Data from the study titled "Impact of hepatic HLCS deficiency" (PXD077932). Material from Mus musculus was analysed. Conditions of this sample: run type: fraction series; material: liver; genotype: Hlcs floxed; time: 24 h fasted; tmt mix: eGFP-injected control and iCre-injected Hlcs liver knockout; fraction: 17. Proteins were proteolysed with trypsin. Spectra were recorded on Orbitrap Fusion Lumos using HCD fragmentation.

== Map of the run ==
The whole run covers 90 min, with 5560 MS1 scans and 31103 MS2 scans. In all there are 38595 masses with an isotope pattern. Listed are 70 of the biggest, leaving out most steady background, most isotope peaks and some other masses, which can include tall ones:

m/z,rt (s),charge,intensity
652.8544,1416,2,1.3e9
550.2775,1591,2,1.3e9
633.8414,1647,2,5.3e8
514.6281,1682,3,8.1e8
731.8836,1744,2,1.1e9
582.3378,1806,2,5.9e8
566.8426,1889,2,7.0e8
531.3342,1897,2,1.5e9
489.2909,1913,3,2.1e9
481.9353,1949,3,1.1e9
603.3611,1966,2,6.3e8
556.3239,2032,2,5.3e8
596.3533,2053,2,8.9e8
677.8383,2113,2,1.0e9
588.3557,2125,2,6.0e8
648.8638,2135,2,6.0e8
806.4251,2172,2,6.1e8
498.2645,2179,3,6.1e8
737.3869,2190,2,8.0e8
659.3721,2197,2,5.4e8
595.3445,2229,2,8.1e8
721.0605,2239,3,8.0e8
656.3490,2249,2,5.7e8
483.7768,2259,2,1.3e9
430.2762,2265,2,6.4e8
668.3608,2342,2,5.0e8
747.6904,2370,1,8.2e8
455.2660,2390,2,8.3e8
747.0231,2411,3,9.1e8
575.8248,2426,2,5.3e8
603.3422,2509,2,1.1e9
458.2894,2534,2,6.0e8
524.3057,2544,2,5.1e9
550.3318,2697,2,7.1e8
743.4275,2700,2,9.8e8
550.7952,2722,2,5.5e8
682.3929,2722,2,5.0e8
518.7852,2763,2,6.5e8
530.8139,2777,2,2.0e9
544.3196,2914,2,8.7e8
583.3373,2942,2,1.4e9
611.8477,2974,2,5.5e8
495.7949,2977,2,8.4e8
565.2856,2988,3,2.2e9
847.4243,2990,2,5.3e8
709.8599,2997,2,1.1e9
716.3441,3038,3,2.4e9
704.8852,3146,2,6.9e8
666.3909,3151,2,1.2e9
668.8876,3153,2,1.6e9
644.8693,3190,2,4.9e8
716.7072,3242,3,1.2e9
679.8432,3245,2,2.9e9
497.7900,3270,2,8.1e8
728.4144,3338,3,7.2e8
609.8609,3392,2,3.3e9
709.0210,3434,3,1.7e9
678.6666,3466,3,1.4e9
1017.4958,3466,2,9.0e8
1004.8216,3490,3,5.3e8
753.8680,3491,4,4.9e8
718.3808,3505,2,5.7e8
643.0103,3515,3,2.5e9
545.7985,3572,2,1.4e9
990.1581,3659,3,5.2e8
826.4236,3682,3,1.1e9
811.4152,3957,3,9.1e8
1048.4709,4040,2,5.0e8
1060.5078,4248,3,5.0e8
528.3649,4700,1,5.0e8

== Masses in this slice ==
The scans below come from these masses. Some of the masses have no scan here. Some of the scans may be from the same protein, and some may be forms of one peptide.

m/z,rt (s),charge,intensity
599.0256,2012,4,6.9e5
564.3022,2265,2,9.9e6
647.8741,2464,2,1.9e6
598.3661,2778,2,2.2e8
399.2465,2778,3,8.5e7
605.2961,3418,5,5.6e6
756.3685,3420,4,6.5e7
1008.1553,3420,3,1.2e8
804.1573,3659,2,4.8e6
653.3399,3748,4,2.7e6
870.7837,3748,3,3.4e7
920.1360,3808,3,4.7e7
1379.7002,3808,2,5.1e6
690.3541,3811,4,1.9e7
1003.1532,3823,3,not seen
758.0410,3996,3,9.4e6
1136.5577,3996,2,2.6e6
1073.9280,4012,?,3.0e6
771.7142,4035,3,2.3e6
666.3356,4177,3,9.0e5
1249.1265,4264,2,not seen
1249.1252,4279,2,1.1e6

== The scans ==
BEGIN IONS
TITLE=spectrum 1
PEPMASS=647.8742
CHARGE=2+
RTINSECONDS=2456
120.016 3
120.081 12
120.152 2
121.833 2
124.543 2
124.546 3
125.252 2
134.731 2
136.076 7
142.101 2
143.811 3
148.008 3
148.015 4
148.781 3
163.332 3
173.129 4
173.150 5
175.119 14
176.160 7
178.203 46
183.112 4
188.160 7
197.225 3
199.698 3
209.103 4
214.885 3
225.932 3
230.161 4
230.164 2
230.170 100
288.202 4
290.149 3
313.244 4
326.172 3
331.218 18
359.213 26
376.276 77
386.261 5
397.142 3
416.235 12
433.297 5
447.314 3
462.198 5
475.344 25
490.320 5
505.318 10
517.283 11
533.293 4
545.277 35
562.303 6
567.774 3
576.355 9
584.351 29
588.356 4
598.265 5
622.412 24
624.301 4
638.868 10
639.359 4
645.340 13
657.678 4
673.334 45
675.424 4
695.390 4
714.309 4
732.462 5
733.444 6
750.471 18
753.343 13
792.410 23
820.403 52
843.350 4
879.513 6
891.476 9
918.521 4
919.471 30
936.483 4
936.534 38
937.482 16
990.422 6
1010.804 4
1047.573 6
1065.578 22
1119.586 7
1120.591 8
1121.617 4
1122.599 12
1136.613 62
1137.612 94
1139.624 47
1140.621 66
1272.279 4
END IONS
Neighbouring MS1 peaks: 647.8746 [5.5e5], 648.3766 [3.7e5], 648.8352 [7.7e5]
Explained peaks:
376.276 → y1 +K(tmt)
475.344 → y2 +V
622.412 → y3 +F
750.471 → y4 +Q
879.513 → y5 +E
936.534 → y6 +G
359.213 → b1 +(tmt)-E
416.235 → b2 +G
545.277 → b3 +E
673.334 → b4 +Q
820.403 → b5 +F
919.471 → b6 +V
732.462 → y4-H2O
733.444 → y4-NH3
918.521 → y6-H2O
331.218 → a1
517.283 → a3
645.340 → a4
792.410 → a5
891.476 → a6
638.868 → parent-H2O²⁺
639.359 → parent-NH3²⁺
462.198 → int GEQF
120.081 → imm. F
230.170 → cleaved tag
ID: (tmt)-EGEQFVK(tmt) (prob. 99%)

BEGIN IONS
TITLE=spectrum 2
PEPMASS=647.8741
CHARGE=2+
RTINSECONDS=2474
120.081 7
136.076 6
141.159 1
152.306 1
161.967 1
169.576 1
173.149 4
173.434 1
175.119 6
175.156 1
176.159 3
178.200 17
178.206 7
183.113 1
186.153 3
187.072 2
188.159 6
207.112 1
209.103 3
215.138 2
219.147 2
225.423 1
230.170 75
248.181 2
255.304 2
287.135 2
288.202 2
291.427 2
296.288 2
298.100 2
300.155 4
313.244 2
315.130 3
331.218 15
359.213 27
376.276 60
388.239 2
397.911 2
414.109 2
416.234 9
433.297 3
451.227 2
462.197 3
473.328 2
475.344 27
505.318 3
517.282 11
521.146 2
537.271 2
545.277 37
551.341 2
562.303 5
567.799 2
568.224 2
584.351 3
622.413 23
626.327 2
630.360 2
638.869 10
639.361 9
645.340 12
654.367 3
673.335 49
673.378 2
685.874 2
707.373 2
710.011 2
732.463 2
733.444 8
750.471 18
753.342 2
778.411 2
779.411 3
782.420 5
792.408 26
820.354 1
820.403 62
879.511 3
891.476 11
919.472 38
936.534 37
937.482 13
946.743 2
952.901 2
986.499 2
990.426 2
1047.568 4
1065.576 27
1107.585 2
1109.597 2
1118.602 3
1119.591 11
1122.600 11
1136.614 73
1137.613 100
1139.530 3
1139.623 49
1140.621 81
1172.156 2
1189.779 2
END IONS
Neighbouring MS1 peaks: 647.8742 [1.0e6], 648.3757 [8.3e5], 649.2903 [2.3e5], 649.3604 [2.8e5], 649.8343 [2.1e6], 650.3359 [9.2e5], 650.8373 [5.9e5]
Same precursor as scan 1 and at about the same time. Shared peaks include scan 1's b5, b6, y1, y2, y3, y4, y5 and y6.
Explained peaks:
376.276 → y1 +K(tmt)
475.344 → y2 +V
622.413 → y3 +F
750.471 → y4 +Q
879.511 → y5 +E
936.534 → y6 +G
359.213 → b1 +(tmt)-E
416.234 → b2 +G
545.277 → b3 +E
673.335 → b4 +Q
820.403 → b5 +F
919.472 → b6 +V
732.463 → y4-H2O
733.444 → y4-NH3
331.218 → a1
388.239 → a2
517.282 → a3
645.340 → a4
792.408 → a5
891.476 → a6
638.869 → parent-H2O²⁺
639.361 → parent-NH3²⁺
187.072 → int GE
315.130 → int GEQ
462.197 → int GEQF
120.081 → imm. F
230.170 → cleaved tag
ID: (tmt)-EGEQFVK(tmt) (prob. 99%)

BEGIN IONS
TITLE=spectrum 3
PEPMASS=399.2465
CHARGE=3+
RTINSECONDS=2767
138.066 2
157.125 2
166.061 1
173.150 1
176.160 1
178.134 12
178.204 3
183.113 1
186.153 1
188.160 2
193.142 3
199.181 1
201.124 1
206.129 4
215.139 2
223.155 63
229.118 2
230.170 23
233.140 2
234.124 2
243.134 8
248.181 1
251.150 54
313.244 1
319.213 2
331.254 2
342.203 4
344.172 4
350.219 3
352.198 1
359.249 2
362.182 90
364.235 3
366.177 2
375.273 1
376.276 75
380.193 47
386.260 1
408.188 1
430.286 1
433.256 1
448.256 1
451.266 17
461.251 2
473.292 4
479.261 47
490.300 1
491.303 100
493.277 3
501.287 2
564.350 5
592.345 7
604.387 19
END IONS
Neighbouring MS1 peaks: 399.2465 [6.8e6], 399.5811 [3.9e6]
Explained peaks:
376.276 → y1 +K(tmt)
491.303 → y2 +D
604.387 → y3 +I
473.292 → y6²⁺ +EVL
251.150 → b2 +HI
380.193 → b3 +E
479.261 → b4 +V
592.345 → b5 +L
359.249 → y1-NH3
233.140 → b2-H2O
362.182 → b3-H2O
461.251 → b4-H2O
223.155 → a2
352.198 → a3
451.266 → a4
564.350 → a5
201.124 → int EV-CO
215.139 → int IE-CO
229.118 → int EV
243.134 → int IE
342.203 → int IEV
230.170 → cleaved tag
ID: HIEVLIDK(tmt) (prob. 99%)

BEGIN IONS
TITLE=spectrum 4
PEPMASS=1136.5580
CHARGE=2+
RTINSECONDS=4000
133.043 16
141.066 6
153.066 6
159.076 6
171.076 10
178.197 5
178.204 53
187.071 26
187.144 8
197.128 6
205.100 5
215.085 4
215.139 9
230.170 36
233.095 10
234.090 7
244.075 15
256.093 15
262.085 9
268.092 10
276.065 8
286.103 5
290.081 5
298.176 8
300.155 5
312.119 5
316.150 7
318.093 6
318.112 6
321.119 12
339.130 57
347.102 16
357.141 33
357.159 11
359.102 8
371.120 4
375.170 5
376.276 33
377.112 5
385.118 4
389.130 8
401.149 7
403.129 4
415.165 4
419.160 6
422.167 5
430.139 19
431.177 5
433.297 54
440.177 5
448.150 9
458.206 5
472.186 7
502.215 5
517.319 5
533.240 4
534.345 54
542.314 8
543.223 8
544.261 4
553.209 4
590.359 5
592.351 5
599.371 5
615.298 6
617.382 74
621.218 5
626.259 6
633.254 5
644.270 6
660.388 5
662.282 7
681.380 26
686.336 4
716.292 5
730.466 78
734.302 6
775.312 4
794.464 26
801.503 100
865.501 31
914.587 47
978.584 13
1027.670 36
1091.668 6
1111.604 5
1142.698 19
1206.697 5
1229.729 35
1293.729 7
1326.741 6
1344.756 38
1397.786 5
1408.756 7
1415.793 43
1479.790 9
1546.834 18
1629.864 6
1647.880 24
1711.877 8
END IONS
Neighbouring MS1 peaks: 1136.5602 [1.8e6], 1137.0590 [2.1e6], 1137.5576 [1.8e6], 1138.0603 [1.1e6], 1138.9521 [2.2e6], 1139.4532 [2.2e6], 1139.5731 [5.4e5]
Explained peaks:
376.276 → y1 +K(tmt)
433.297 → y2 +G
534.345 → y3 +T
681.380 → y4 +M(ox)
794.464 → y5 +L
865.501 → y6 +A
978.584 → y7 +L
1091.668 → y8 +L
1206.697 → y9 +D
1293.729 → y10 +S
1408.756 → y11 +D
1479.790 → y12 +A
1711.877 → y14 +TM
187.071 → b2 +AD
347.102 → b3 +C(cam)
448.150 → b4 +T
662.282 → b6 +IT
517.319 → y3-NH3
617.382 → y4-CH4SO
730.466 → y5-CH4SO
801.503 → y6-CH4SO
914.587 → y7-CH4SO
1027.670 → y8-CH4SO
1142.698 → y9-CH4SO
1229.729 → y10-CH4SO
1344.756 → y11-CH4SO
1415.793 → y12-CH4SO
1546.834 → y13-CH4SO
1647.880 → y14-CH4SO
430.139 → b4-H2O
543.223 → b5-H2O
644.270 → b6-H2O
775.312 → b7-H2O
159.076 → a2
316.150 → int SDL
318.093 → int DSD
318.112 → int MAD
357.159 → int C(cam)TI-H2O
359.102 → int DC(cam)T-H2O
375.170 → int C(cam)TI
377.112 → int DC(cam)T
389.130 → int ADSD
419.160 → int TMAD
431.177 → int DSDL
133.043 → imm. C(cam)
230.170 → cleaved tag
ID: ADC(cam)TITMADSDLLALM(ox)TGK(tmt) (prob. 99%)

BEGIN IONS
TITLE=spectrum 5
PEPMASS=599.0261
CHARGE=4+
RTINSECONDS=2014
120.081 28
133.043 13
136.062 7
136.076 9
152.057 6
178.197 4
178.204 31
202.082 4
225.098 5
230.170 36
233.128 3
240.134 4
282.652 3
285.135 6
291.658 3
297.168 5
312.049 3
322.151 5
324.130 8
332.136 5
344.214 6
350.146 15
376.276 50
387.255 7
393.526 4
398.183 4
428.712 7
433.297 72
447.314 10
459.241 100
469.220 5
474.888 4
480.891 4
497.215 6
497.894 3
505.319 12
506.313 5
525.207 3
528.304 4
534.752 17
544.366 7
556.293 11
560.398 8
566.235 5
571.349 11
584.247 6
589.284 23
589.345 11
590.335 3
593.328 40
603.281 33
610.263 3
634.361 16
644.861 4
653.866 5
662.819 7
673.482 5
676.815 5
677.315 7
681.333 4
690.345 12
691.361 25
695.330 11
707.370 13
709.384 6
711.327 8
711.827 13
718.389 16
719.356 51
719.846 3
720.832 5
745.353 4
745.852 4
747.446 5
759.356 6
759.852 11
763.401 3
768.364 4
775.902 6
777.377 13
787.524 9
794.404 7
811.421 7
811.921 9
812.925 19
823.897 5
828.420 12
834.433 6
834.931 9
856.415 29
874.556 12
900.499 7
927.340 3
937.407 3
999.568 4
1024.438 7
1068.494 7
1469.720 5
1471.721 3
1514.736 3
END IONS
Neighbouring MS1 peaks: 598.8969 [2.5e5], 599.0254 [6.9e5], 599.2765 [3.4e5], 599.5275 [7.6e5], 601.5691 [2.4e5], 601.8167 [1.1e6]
Explained peaks:
376.276 → y1 +K(tmt)
433.297 → y2 +G
593.328 → y3 +C(cam)
297.168 → y3²⁺
707.370 → y4 +N
794.404 → y5 +S
344.214 → b1 +(tmt)-N
459.241 → b2 +D
556.293 → b3 +P
719.356 → b4 +Y
856.415 → b5 +H
428.712 → b5²⁺
1068.494 → b7 +PD
534.752 → b7²⁺
603.281 → b8²⁺ +H
676.815 → b9²⁺ +F
690.345 → y4-NH3
777.377 → y5-NH3
937.407 → y6-NH3
1024.438 → y7-NH3
711.327 → b10-H2O²⁺
691.361 → a4
828.420 → a5
202.082 → int SN
285.135 → int HF
350.146 → int HPD
398.183 → int PYH
497.215 → int PDHF
584.247 → int PDHFS
610.263 → int PYHPD
120.081 → imm. F
133.043 → imm. C(cam)
136.076 → imm. Y
230.170 → cleaved tag
677.315 → b9²⁺ iso1
ID: (tmt)-NDPYHPDHFSC(cam)SNC(cam)GK(tmt) (prob. 99%)

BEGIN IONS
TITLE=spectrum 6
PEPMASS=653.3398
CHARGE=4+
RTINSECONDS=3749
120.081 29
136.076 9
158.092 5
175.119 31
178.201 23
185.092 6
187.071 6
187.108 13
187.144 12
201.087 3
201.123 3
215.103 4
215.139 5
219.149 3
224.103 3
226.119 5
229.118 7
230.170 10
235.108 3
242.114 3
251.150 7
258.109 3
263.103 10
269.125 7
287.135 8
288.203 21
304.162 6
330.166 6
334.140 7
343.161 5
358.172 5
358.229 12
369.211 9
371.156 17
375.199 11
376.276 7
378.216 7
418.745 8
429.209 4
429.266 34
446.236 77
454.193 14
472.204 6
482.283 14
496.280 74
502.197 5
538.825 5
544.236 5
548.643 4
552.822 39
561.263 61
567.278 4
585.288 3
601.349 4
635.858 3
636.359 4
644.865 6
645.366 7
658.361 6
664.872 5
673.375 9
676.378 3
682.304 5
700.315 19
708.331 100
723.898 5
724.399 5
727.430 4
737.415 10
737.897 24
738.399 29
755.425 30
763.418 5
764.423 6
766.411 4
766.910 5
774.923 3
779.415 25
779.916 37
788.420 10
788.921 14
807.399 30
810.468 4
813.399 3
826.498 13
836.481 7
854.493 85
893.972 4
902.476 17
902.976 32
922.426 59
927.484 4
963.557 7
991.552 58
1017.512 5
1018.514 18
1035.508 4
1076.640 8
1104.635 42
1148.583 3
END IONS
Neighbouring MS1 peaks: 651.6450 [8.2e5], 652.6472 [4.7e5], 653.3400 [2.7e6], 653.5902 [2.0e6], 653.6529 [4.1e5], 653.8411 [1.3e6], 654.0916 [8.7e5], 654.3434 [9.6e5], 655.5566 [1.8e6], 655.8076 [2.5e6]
Explained peaks:
175.119 → y1 +R
304.162 → y2 +E
375.199 → y3 +A
446.236 → y4 +A
561.263 → y5 +D
708.331 → y6 +F
807.399 → y7 +V
922.426 → y8 +D
1035.508 → y9 +L
358.229 → b1 +(tmt)-Q
429.266 → b2 +A
755.425 → b5 +PQT
854.493 → b6 +V
991.552 → b7 +H
496.280 → b7²⁺
1104.635 → b8 +L
552.822 → b8²⁺
601.349 → b9²⁺ +P
644.865 → b10²⁺ +S
673.375 → b11²⁺ +G
737.897 → b12²⁺ +E
788.420 → b13²⁺ +T
902.476 → b15²⁺ +LD
158.092 → y1-NH3
287.135 → y2-NH3
358.172 → y3-NH3
429.209 → y4-NH3
544.236 → y5-NH3
737.415 → b5-H2O
738.399 → b5-NH3
836.481 → b6-H2O
635.858 → b10-H2O²⁺
779.415 → b13-H2O²⁺
727.430 → a5
826.498 → a6
963.557 → a7
1076.640 → a8
185.092 → int PS
187.071 → int GE
187.108 → int DV-CO
187.144 → int TL-CO
201.087 → int AE
201.123 → int TV
215.103 → int DV
215.139 → int TL
224.103 → int PSG-H2O
226.119 → int PQ
229.118 → int LD
235.108 → int FD-CO
242.114 → int PSG
251.150 → int HL
258.109 → int DAA
263.103 → int FD
330.166 → int TLD
334.140 → int FDA
371.156 → int PSGE
472.204 → int PSGET
585.288 → int PSGETL
676.378 → int PQTVHL
120.081 → imm. F
230.170 → cleaved tag
636.359 → b10-H2O²⁺ iso1
645.366 → b10²⁺ iso1
779.916 → b13-H2O²⁺ iso1
788.921 → b13²⁺ iso1
902.976 → b15²⁺ iso1
ID: (tmt)-QAPQTVHLPSGETLDVFDAAER (prob. 99%)

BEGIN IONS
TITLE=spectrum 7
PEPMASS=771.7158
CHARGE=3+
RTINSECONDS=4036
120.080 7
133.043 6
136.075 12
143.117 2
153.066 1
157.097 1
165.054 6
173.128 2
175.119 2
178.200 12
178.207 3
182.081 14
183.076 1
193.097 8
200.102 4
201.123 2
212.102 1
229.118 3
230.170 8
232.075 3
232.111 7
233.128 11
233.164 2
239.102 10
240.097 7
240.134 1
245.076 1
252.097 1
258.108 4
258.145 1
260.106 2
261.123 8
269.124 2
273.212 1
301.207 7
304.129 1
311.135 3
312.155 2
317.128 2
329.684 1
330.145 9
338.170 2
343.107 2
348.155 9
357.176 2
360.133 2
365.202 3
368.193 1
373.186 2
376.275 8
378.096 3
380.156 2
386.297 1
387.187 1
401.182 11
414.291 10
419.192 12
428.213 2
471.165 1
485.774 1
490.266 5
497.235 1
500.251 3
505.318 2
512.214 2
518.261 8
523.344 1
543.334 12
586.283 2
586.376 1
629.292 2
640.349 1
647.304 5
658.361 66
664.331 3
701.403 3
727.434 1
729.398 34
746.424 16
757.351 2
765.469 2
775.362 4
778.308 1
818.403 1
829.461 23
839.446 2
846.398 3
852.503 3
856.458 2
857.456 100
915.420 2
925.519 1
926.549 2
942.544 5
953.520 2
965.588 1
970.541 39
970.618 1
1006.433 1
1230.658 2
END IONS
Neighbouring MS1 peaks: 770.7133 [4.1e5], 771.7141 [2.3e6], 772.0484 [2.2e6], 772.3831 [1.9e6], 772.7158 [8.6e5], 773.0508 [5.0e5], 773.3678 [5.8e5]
Explained peaks:
182.081 → y1 +Y
239.102 → y2 +G
338.170 → y3 +V
301.207 → b1 +(tmt)-A
414.291 → b2 +L
543.334 → b3 +E
658.361 → b4 +D
729.398 → b5 +A
857.456 → b6 +Q
970.541 → b7 +I
1230.658 → b9 +PY
640.349 → b4-H2O
839.446 → b6-H2O
953.520 → b7-NH3
273.212 → a1
386.297 → a2
701.403 → a5
829.461 → a6
942.544 → a7
157.097 → int VG
200.102 → int AQ
201.123 → int VE-CO
229.118 → int VE
232.075 → int AC(cam)
232.111 → int C(cam)V-CO
233.128 → int PY-CO
240.097 → int EQ-H2O
240.134 → int SAV-H2O
245.076 → int ED
258.108 → int EQ
258.145 → int SAV
260.106 → int C(cam)V
261.123 → int PY
317.128 → int C(cam)VG
330.145 → int PYS-H2O
348.155 → int PYS
357.176 → int VEQ
360.133 → int QAC(cam)
387.187 → int SAVE
419.192 → int PYSA
428.213 → int DAQI
518.261 → int PYSAV
647.304 → int PYSAVE
133.043 → imm. C(cam)
136.075 → imm. Y
230.170 → cleaved tag
ID: (tmt)-ALEDAQIPYSAVEQAC(cam)VGY (prob. 99%)

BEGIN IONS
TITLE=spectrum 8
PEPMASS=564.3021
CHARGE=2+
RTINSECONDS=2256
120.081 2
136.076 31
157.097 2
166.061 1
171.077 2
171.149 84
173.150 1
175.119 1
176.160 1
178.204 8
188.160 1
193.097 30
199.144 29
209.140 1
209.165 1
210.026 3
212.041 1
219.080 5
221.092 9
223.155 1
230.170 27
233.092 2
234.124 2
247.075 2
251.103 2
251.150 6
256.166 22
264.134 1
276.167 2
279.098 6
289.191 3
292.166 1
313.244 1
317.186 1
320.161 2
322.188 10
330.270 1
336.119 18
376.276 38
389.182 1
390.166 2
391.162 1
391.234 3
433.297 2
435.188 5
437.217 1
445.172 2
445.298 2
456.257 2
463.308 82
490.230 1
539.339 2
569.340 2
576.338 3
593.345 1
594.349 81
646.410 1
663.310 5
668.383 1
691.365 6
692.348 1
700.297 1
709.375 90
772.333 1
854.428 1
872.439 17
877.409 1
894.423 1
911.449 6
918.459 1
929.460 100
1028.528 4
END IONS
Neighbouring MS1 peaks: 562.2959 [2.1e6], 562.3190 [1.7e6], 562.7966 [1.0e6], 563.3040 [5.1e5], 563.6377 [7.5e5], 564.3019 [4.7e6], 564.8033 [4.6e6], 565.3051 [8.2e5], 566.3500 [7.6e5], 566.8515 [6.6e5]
Explained peaks:
376.276 → y1 +K(tmt)
463.308 → y2 +S
594.349 → y3 +M
709.375 → y4 +D
872.439 → y5 +Y
929.460 → y6 +G
1028.528 → y7 +V
199.144 → b2 +VV
256.166 → b3 +G
445.298 → y2-H2O
576.338 → y3-H2O
691.365 → y4-H2O
692.348 → y4-NH3
854.428 → y5-H2O
911.449 → y6-H2O
171.149 → a2
157.097 → int VG
193.097 → int GY-CO
219.080 → int MS
221.092 → int GY
247.075 → int DM
251.103 → int YD-CO
279.098 → int YD
320.161 → int VGY
336.119 → int GYD
435.188 → int VGYD
136.076 → imm. Y
230.170 → cleaved tag
ID: VVGYDMSK(tmt) (prob. 99%)

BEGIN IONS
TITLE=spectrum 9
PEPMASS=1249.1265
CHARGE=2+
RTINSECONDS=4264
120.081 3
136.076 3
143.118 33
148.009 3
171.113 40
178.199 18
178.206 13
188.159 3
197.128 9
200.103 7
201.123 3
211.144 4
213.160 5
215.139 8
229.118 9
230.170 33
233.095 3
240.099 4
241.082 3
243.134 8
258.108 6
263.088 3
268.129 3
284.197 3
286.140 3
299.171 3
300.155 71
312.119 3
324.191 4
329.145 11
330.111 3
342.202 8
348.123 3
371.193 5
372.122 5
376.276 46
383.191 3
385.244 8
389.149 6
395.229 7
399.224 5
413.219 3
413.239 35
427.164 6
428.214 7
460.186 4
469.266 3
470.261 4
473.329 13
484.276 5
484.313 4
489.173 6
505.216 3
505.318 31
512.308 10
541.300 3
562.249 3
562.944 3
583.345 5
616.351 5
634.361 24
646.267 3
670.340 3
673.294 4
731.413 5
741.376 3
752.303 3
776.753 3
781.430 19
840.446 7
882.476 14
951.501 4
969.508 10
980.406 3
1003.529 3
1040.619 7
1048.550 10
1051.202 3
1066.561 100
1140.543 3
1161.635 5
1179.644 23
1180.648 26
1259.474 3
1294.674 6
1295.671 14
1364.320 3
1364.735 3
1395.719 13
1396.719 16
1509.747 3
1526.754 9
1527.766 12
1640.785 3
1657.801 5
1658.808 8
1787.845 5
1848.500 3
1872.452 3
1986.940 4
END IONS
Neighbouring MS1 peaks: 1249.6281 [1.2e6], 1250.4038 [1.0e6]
Explained peaks:
376.276 → y1 +K(tmt)
505.318 → y2 +E
634.361 → y3 +E
781.430 → y4 +F
882.476 → y5 +T
969.508 → y6 +S
1066.561 → y7 +P
1179.644 → y8 +L
1294.674 → y9 +D
1395.719 → y10 +T
1526.754 → y11 +M
1657.801 → y12 +M
171.113 → b2 +AV
300.155 → b3 +E
413.239 → b4 +I
512.308 → b5 +V
583.345 → b6 +A
840.446 → b8 +QE
616.351 → y3-H2O
951.501 → y6-H2O
1048.550 → y7-H2O
1161.635 → y8-H2O
1509.747 → y11-NH3
1640.785 → y12-NH3
395.229 → b4-H2O
143.118 → a2
385.244 → a4
484.313 → a5
200.103 → int AQ
201.123 → int VE-CO
211.144 → int LP
213.160 → int IV
215.139 → int EI-CO
229.118 → int VE
233.095 → int MT
240.099 → int QE-H2O
243.134 → int EI
258.108 → int QE
263.088 → int MM
268.129 → int PST-H2O
284.197 → int IVA
286.140 → int PST
299.171 → int VAQ
324.191 → int VEI-H2O
329.145 → int AQE
330.111 → int MTD-H2O
342.202 → int VEI
348.123 → int MTD
389.149 → int QEM
399.224 → int LPST
428.214 → int VAQE
460.186 → int AQEM
562.249 → int PSTFE
120.081 → imm. F
230.170 → cleaved tag
1180.648 → y8 iso1
1396.719 → y10 iso1
1527.766 → y11 iso1
1658.808 → y12 iso1
ID: AVEIVAQEMMTDLPSTFEEK(tmt) (prob. 99%)

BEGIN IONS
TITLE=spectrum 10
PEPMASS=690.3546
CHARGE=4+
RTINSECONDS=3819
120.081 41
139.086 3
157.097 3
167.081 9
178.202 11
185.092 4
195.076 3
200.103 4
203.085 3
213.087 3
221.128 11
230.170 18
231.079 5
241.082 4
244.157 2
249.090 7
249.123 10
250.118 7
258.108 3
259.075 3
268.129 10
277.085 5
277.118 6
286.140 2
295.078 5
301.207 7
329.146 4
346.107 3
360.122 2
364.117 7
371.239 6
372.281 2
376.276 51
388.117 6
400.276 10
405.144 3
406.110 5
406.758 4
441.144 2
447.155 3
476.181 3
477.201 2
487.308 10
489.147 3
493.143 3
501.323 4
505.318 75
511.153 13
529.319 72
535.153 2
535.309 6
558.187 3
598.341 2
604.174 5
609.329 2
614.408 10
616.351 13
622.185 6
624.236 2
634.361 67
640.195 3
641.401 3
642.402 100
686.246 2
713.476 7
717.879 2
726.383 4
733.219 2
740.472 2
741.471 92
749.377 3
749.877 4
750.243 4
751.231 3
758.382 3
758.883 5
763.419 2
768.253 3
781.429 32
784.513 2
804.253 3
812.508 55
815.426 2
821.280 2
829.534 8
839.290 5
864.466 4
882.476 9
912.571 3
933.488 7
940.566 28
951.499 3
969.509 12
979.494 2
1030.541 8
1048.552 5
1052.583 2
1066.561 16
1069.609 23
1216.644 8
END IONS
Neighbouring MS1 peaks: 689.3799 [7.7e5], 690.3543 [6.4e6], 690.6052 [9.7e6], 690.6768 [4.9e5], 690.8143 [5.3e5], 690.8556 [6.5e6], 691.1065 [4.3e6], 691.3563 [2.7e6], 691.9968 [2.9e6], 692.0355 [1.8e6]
Against scan 9, the neutral mass is about 261.15 Da heavier. Shared peaks include that scan's y1, y2, y3, y4, y5, y6 and y7.
Explained peaks:
376.276 → y1 +K(tmt)
505.318 → y2 +E
634.361 → y3 +E
781.429 → y4 +F
882.476 → y5 +T
969.509 → y6 +S
1066.561 → y7 +P
301.207 → b1 +(tmt)-A
400.276 → b2 +V
529.319 → b3 +E
642.402 → b4 +I
741.471 → b5 +V
812.508 → b6 +A
940.566 → b7 +Q
1069.609 → b8 +E
1216.644 → b9 +M(ox)
487.308 → y2-H2O
244.157 → y2-H2O²⁺
616.351 → y3-H2O
763.419 → y4-H2O
864.466 → y5-H2O
951.499 → y6-H2O
1048.552 → y7-H2O
1052.583 → b8-NH3
372.281 → a2
501.323 → a3
614.408 → a4
713.476 → a5
784.513 → a6
912.571 → a7
157.097 → int PS-CO
167.081 → int PS-H2O
185.092 → int PS
200.103 → int AQ
221.128 → int TF-CO
231.079 → int M(ox)T-H2O
249.090 → int M(ox)T
249.123 → int TF
258.108 → int QE
259.075 → int EM(ox)-H2O
268.129 → int PST-H2O
277.085 → int EM(ox)
277.118 → int FE
286.140 → int PST
295.078 → int M(ox)M(ox)
329.146 → int AQE
346.107 → int M(ox)TD-H2O
364.117 → int M(ox)TD
405.144 → int QEM(ox)
476.181 → int AQEM(ox)
477.201 → int M(ox)TDL
511.153 → int M(ox)M(ox)TD
120.081 → imm. F
230.170 → cleaved tag
ID: (tmt)-AVEIVAQEM(ox)M(ox)TDLPSTFEEK(tmt) (prob. 99%)

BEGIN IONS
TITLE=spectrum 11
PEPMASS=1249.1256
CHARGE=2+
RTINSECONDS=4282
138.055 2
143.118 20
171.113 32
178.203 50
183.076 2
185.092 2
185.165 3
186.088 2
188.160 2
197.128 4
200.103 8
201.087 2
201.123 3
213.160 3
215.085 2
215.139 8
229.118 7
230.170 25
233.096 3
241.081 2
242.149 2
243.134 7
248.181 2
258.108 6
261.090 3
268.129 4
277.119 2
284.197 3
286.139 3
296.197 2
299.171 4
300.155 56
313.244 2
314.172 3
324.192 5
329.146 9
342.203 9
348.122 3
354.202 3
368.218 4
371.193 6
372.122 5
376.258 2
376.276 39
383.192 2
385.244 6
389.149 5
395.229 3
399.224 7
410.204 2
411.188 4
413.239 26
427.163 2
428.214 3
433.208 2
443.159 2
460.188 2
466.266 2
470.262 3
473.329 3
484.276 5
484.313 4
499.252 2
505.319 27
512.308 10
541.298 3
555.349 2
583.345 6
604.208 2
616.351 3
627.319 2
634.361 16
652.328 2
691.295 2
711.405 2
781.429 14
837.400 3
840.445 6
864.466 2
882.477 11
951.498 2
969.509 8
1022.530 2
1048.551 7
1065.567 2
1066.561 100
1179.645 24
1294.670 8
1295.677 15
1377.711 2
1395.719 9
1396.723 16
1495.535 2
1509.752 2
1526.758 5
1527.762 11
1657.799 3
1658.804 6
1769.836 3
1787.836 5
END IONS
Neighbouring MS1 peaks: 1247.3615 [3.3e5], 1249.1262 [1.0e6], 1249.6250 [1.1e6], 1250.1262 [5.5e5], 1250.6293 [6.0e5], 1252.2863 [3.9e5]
Same precursor as scan 9 and at about the same time. The peaks in common include scan 9's y5, y6, y7, y8, y9, y10, y11 and y12.
Explained peaks:
376.276 → y1 +K(tmt)
505.319 → y2 +E
634.361 → y3 +E
781.429 → y4 +F
882.477 → y5 +T
969.509 → y6 +S
1066.561 → y7 +P
1179.645 → y8 +L
1294.670 → y9 +D
1395.719 → y10 +T
1526.758 → y11 +M
1657.799 → y12 +M
171.113 → b2 +AV
300.155 → b3 +E
413.239 → b4 +I
512.308 → b5 +V
583.345 → b6 +A
711.405 → b7 +Q
840.445 → b8 +E
616.351 → y3-H2O
864.466 → y5-H2O
951.498 → y6-H2O
1048.551 → y7-H2O
1377.711 → y10-H2O
395.229 → b4-H2O
143.118 → a2
385.244 → a4
484.313 → a5
555.349 → a6
185.092 → int PS
185.165 → int IV-CO
200.103 → int AQ
201.123 → int VE-CO
213.160 → int IV
215.085 → int MT-H2O
215.139 → int EI-CO
229.118 → int VE
233.096 → int MT
243.134 → int EI
258.108 → int QE
261.090 → int EM
268.129 → int PST-H2O
277.119 → int FE
284.197 → int IVA
286.139 → int PST
299.171 → int VAQ
324.192 → int VEI-H2O
329.146 → int AQE
342.203 → int VEI
348.122 → int MTD
389.149 → int QEM
399.224 → int LPST
428.214 → int VAQE
433.208 → int PSTF
460.188 → int AQEM
691.295 → int PSTFEE
230.170 → cleaved tag
ID: AVEIVAQEMMTDLPSTFEEK(tmt) (prob. 99%)

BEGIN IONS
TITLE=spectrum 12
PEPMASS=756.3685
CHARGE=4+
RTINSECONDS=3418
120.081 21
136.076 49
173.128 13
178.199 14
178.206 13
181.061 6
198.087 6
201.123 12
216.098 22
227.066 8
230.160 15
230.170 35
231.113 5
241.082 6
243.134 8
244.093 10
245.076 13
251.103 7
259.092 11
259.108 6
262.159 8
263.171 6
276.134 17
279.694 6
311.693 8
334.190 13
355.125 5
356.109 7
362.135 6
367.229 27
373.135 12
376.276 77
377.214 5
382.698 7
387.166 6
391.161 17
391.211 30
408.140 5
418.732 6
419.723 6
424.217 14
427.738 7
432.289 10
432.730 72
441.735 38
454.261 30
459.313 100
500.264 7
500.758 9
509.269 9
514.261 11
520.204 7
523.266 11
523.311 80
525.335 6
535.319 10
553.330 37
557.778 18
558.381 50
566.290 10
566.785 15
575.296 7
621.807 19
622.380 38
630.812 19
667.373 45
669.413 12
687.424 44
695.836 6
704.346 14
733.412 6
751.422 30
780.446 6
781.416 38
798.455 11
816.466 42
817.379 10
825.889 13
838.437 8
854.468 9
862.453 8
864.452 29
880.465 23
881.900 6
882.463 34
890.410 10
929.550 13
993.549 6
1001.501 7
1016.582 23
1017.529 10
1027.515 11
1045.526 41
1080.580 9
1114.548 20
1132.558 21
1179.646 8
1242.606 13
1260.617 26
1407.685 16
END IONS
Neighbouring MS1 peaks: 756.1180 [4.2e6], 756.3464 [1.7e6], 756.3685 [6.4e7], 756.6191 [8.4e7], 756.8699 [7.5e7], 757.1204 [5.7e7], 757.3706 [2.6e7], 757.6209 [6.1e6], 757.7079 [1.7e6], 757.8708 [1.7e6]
Explained peaks:
376.276 → y1 +K(tmt)
523.311 → y2 +M(ox)
262.159 → y2²⁺
622.380 → y3 +V
311.693 → y3²⁺
751.422 → y4 +E
880.465 → y5 +E
993.549 → y6 +L
1080.580 → y7 +S
367.229 → b1 +(tmt)-H
454.261 → b2 +S
553.330 → b3 +V
667.373 → b4 +N
334.190 → b4²⁺
781.416 → b5 +N
391.211 → b5²⁺
882.463 → b6 +T
441.735 → b6²⁺
1045.526 → b7 +Y
523.266 → b7²⁺
1132.558 → b8 +S
566.785 → b8²⁺
1260.617 → b9 +Q
630.812 → b9²⁺
1407.685 → b10 +F
704.346 → b10²⁺
825.889 → b12²⁺ +QD
890.410 → b13²⁺ +E
459.313 → y2-CH4SO
230.160 → y2-CH4SO²⁺
558.381 → y3-CH4SO
279.694 → y3-CH4SO²⁺
687.424 → y4-CH4SO
733.412 → y4-H2O
816.466 → y5-CH4SO
862.453 → y5-H2O
929.550 → y6-CH4SO
1016.582 → y7-CH4SO
1179.646 → y8-CH4SO
535.319 → b3-H2O
382.698 → b5-NH3²⁺
864.452 → b6-H2O
432.730 → b6-H2O²⁺
1027.515 → b7-H2O
514.261 → b7-H2O²⁺
1114.548 → b8-H2O
557.778 → b8-H2O²⁺
1242.606 → b9-H2O
621.807 → b9-H2O²⁺
695.836 → b10-NH3²⁺
817.379 → b12-NH3²⁺
881.900 → b13-NH3²⁺
525.335 → a3
854.468 → a6
1017.529 → a7
173.128 → int SL-CO
198.087 → int NT-H2O
201.123 → int SL
216.098 → int NT
227.066 → int DE-H2O
241.082 → int EE-H2O
243.134 → int LE
244.093 → int QD
245.076 → int DE
251.103 → int YS
259.092 → int EE
276.134 → int QF
355.125 → int QDE-H2O
373.135 → int QDE
391.161 → int FQD
408.140 → int DEY
520.204 → int FQDE
120.081 → imm. F
136.076 → imm. Y
230.170 → cleaved tag
ID: (tmt)-HSVNNTYSQFQDEYSLEEVM(ox)K(tmt) (prob. 99%)

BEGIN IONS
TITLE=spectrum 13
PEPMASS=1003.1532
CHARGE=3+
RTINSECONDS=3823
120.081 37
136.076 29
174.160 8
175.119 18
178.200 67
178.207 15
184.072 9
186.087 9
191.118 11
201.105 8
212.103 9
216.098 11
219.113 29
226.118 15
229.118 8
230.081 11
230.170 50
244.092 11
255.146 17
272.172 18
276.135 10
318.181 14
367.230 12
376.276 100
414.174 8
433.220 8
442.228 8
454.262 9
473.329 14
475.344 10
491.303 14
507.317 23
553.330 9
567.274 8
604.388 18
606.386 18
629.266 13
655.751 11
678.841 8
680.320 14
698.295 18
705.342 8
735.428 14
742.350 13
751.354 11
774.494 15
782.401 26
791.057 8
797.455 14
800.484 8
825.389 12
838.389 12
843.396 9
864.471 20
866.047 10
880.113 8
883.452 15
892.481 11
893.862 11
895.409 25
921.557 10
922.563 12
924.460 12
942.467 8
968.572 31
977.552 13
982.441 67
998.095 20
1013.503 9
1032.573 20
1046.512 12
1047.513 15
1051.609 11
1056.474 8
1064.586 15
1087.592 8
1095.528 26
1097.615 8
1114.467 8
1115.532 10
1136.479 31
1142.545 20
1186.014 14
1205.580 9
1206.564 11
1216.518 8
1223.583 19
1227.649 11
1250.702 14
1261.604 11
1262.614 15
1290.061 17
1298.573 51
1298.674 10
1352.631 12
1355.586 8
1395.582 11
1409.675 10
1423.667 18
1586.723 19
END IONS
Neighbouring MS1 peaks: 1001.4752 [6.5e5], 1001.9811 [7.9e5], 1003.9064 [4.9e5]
Relative to scan 12, this peptide measures about 15.01 Da lighter. Recurring here: that scan's b1, b2, b3 and y1.
Explained peaks:
376.276 → y1 +K(tmt)
507.317 → y2 +M
606.386 → y3 +V
735.428 → y4 +E
864.471 → y5 +E
977.552 → y6 +L
1064.586 → y7 +S
1227.649 → y8 +Y
367.230 → b1 +(tmt)-H
454.262 → b2 +S
553.330 → b3 +V
782.401 → b5 +NN(deam)
883.452 → b6 +T
442.228 → b6²⁺
1046.512 → b7 +Y
567.274 → b8²⁺ +S
1261.604 → b9 +Q
433.220 → b6-H2O²⁺
1115.532 → b8-H2O
120.081 → imm. F
136.076 → imm. Y
230.170 → cleaved tag
1047.513 → b7 iso1
1262.614 → b9 iso1
ID: (tmt)-HSVNN(deam)TYSQFQDEYSLEEVMK(tmt) (prob. 60%) / (tmt)-HSVN(deam)NTYSQFQDEYSLEEVMK(tmt) (prob. 40%)

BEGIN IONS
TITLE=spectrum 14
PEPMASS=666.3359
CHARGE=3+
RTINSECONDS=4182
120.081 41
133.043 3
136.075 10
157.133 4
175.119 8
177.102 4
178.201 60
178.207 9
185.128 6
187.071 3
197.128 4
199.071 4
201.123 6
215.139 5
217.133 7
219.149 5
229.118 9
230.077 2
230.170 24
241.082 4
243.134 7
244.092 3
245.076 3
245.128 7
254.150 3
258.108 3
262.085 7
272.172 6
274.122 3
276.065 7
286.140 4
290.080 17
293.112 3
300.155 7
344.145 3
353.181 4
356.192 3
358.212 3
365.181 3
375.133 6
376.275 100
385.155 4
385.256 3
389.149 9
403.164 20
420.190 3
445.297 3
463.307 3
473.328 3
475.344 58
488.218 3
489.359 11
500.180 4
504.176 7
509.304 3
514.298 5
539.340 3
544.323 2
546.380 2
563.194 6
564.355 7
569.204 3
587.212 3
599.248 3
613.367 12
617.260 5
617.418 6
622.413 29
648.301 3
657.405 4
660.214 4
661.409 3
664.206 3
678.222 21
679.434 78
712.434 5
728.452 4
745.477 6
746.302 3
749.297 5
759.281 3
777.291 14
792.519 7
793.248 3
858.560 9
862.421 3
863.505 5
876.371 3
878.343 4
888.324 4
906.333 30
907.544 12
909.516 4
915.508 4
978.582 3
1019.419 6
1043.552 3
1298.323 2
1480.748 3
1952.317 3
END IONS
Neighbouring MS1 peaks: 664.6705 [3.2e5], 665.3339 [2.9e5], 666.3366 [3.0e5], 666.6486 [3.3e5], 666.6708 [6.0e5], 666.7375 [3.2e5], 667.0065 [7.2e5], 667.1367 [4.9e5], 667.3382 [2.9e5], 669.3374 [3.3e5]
Explained peaks:
376.275 → y1 +K(tmt)
475.344 → y2 +V
622.413 → y3 +F
679.434 → y4 +G
792.519 → y5 +L
907.544 → y6 +D
978.582 → y7 +A
290.080 → b2 +C(cam)E
403.164 → b3 +L
563.194 → b4 +C(cam)
678.222 → b5 +D
777.291 → b6 +V
906.333 → b7 +E
1019.419 → b8 +L
385.155 → b3-H2O
660.214 → b5-H2O
759.281 → b6-H2O
888.324 → b7-H2O
133.043 → a1
262.085 → a2
749.297 → a6
878.343 → a7
157.133 → int LA-CO
185.128 → int LA
187.071 → int AD
201.123 → int VE-CO
215.139 → int EL-CO
229.118 → int VE
243.134 → int EL
274.122 → int LC(cam)
276.065 → int C(cam)D
286.140 → int DLG
300.155 → int LAD
344.145 → int DVE
375.133 → int C(cam)DV
389.149 → int LC(cam)D
488.218 → int LC(cam)DV
504.176 → int C(cam)DVE
120.081 → imm. F
230.170 → cleaved tag
ID: C(cam)ELC(cam)DVELADLGFVK(tmt) (prob. 99%)

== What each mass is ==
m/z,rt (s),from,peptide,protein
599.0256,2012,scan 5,(tmt)-NDPYHPDHFSC(cam)SNC(cam)GK(tmt),Lims2
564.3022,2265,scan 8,VVGYDMSK(tmt),Scp2
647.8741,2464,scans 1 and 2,(tmt)-EGEQFVK(tmt),Scp2
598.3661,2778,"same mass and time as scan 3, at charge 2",HIEVLIDK(tmt),Scp2
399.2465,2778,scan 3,HIEVLIDK(tmt),Scp2
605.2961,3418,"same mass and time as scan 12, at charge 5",(tmt)-HSVNNTYSQFQDEYSLEEVM(ox)K(tmt),Scp2
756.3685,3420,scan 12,(tmt)-HSVNNTYSQFQDEYSLEEVM(ox)K(tmt),Scp2
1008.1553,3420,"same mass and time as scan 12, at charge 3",(tmt)-HSVNNTYSQFQDEYSLEEVM(ox)K(tmt),Scp2
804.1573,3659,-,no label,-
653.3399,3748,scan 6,(tmt)-QAPQTVHLPSGETLDVFDAAER,Aco1
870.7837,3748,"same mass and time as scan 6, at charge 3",(tmt)-QAPQTVHLPSGETLDVFDAAER,Aco1
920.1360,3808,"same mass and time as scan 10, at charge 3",(tmt)-AVEIVAQEM(ox)M(ox)TDLPSTFEEK(tmt),Scp2
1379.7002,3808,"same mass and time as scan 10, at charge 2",(tmt)-AVEIVAQEM(ox)M(ox)TDLPSTFEEK(tmt),Scp2
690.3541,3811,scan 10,(tmt)-AVEIVAQEM(ox)M(ox)TDLPSTFEEK(tmt),Scp2
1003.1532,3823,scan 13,(tmt)-HSVNN(deam)TYSQFQDEYSLEEVMK(tmt) (site uncertain),Scp2
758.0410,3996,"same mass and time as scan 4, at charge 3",ADC(cam)TITMADSDLLALM(ox)TGK(tmt),Scp2
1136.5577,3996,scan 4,ADC(cam)TITMADSDLLALM(ox)TGK(tmt),Scp2
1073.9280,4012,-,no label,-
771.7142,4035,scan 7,(tmt)-ALEDAQIPYSAVEQAC(cam)VGY,Scp2
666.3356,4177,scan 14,C(cam)ELC(cam)DVELADLGFVK(tmt),Lims2
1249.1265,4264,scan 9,AVEIVAQEMMTDLPSTFEEK(tmt),Scp2
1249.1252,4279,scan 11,AVEIVAQEMMTDLPSTFEEK(tmt),Scp2

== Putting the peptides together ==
- Scans 1, 2, 3, 4, 7, 8, 9, 10, 11, 12 and 13: 7 peptides of Sterol carrier protein 2 (Scp2, P32020). These scans cover residues 46-64, 143-150, 191-211, 251-270, 275-282, 447-453 and 493-511 of its 547 residues.
- Scans 5 and 14: 2 peptides of LIM and senescent cell antigen-like-containing domain protein 2 (Lims2, Q91XD2). These scans cover residues 102-116 and 156-171 of its 341 residues.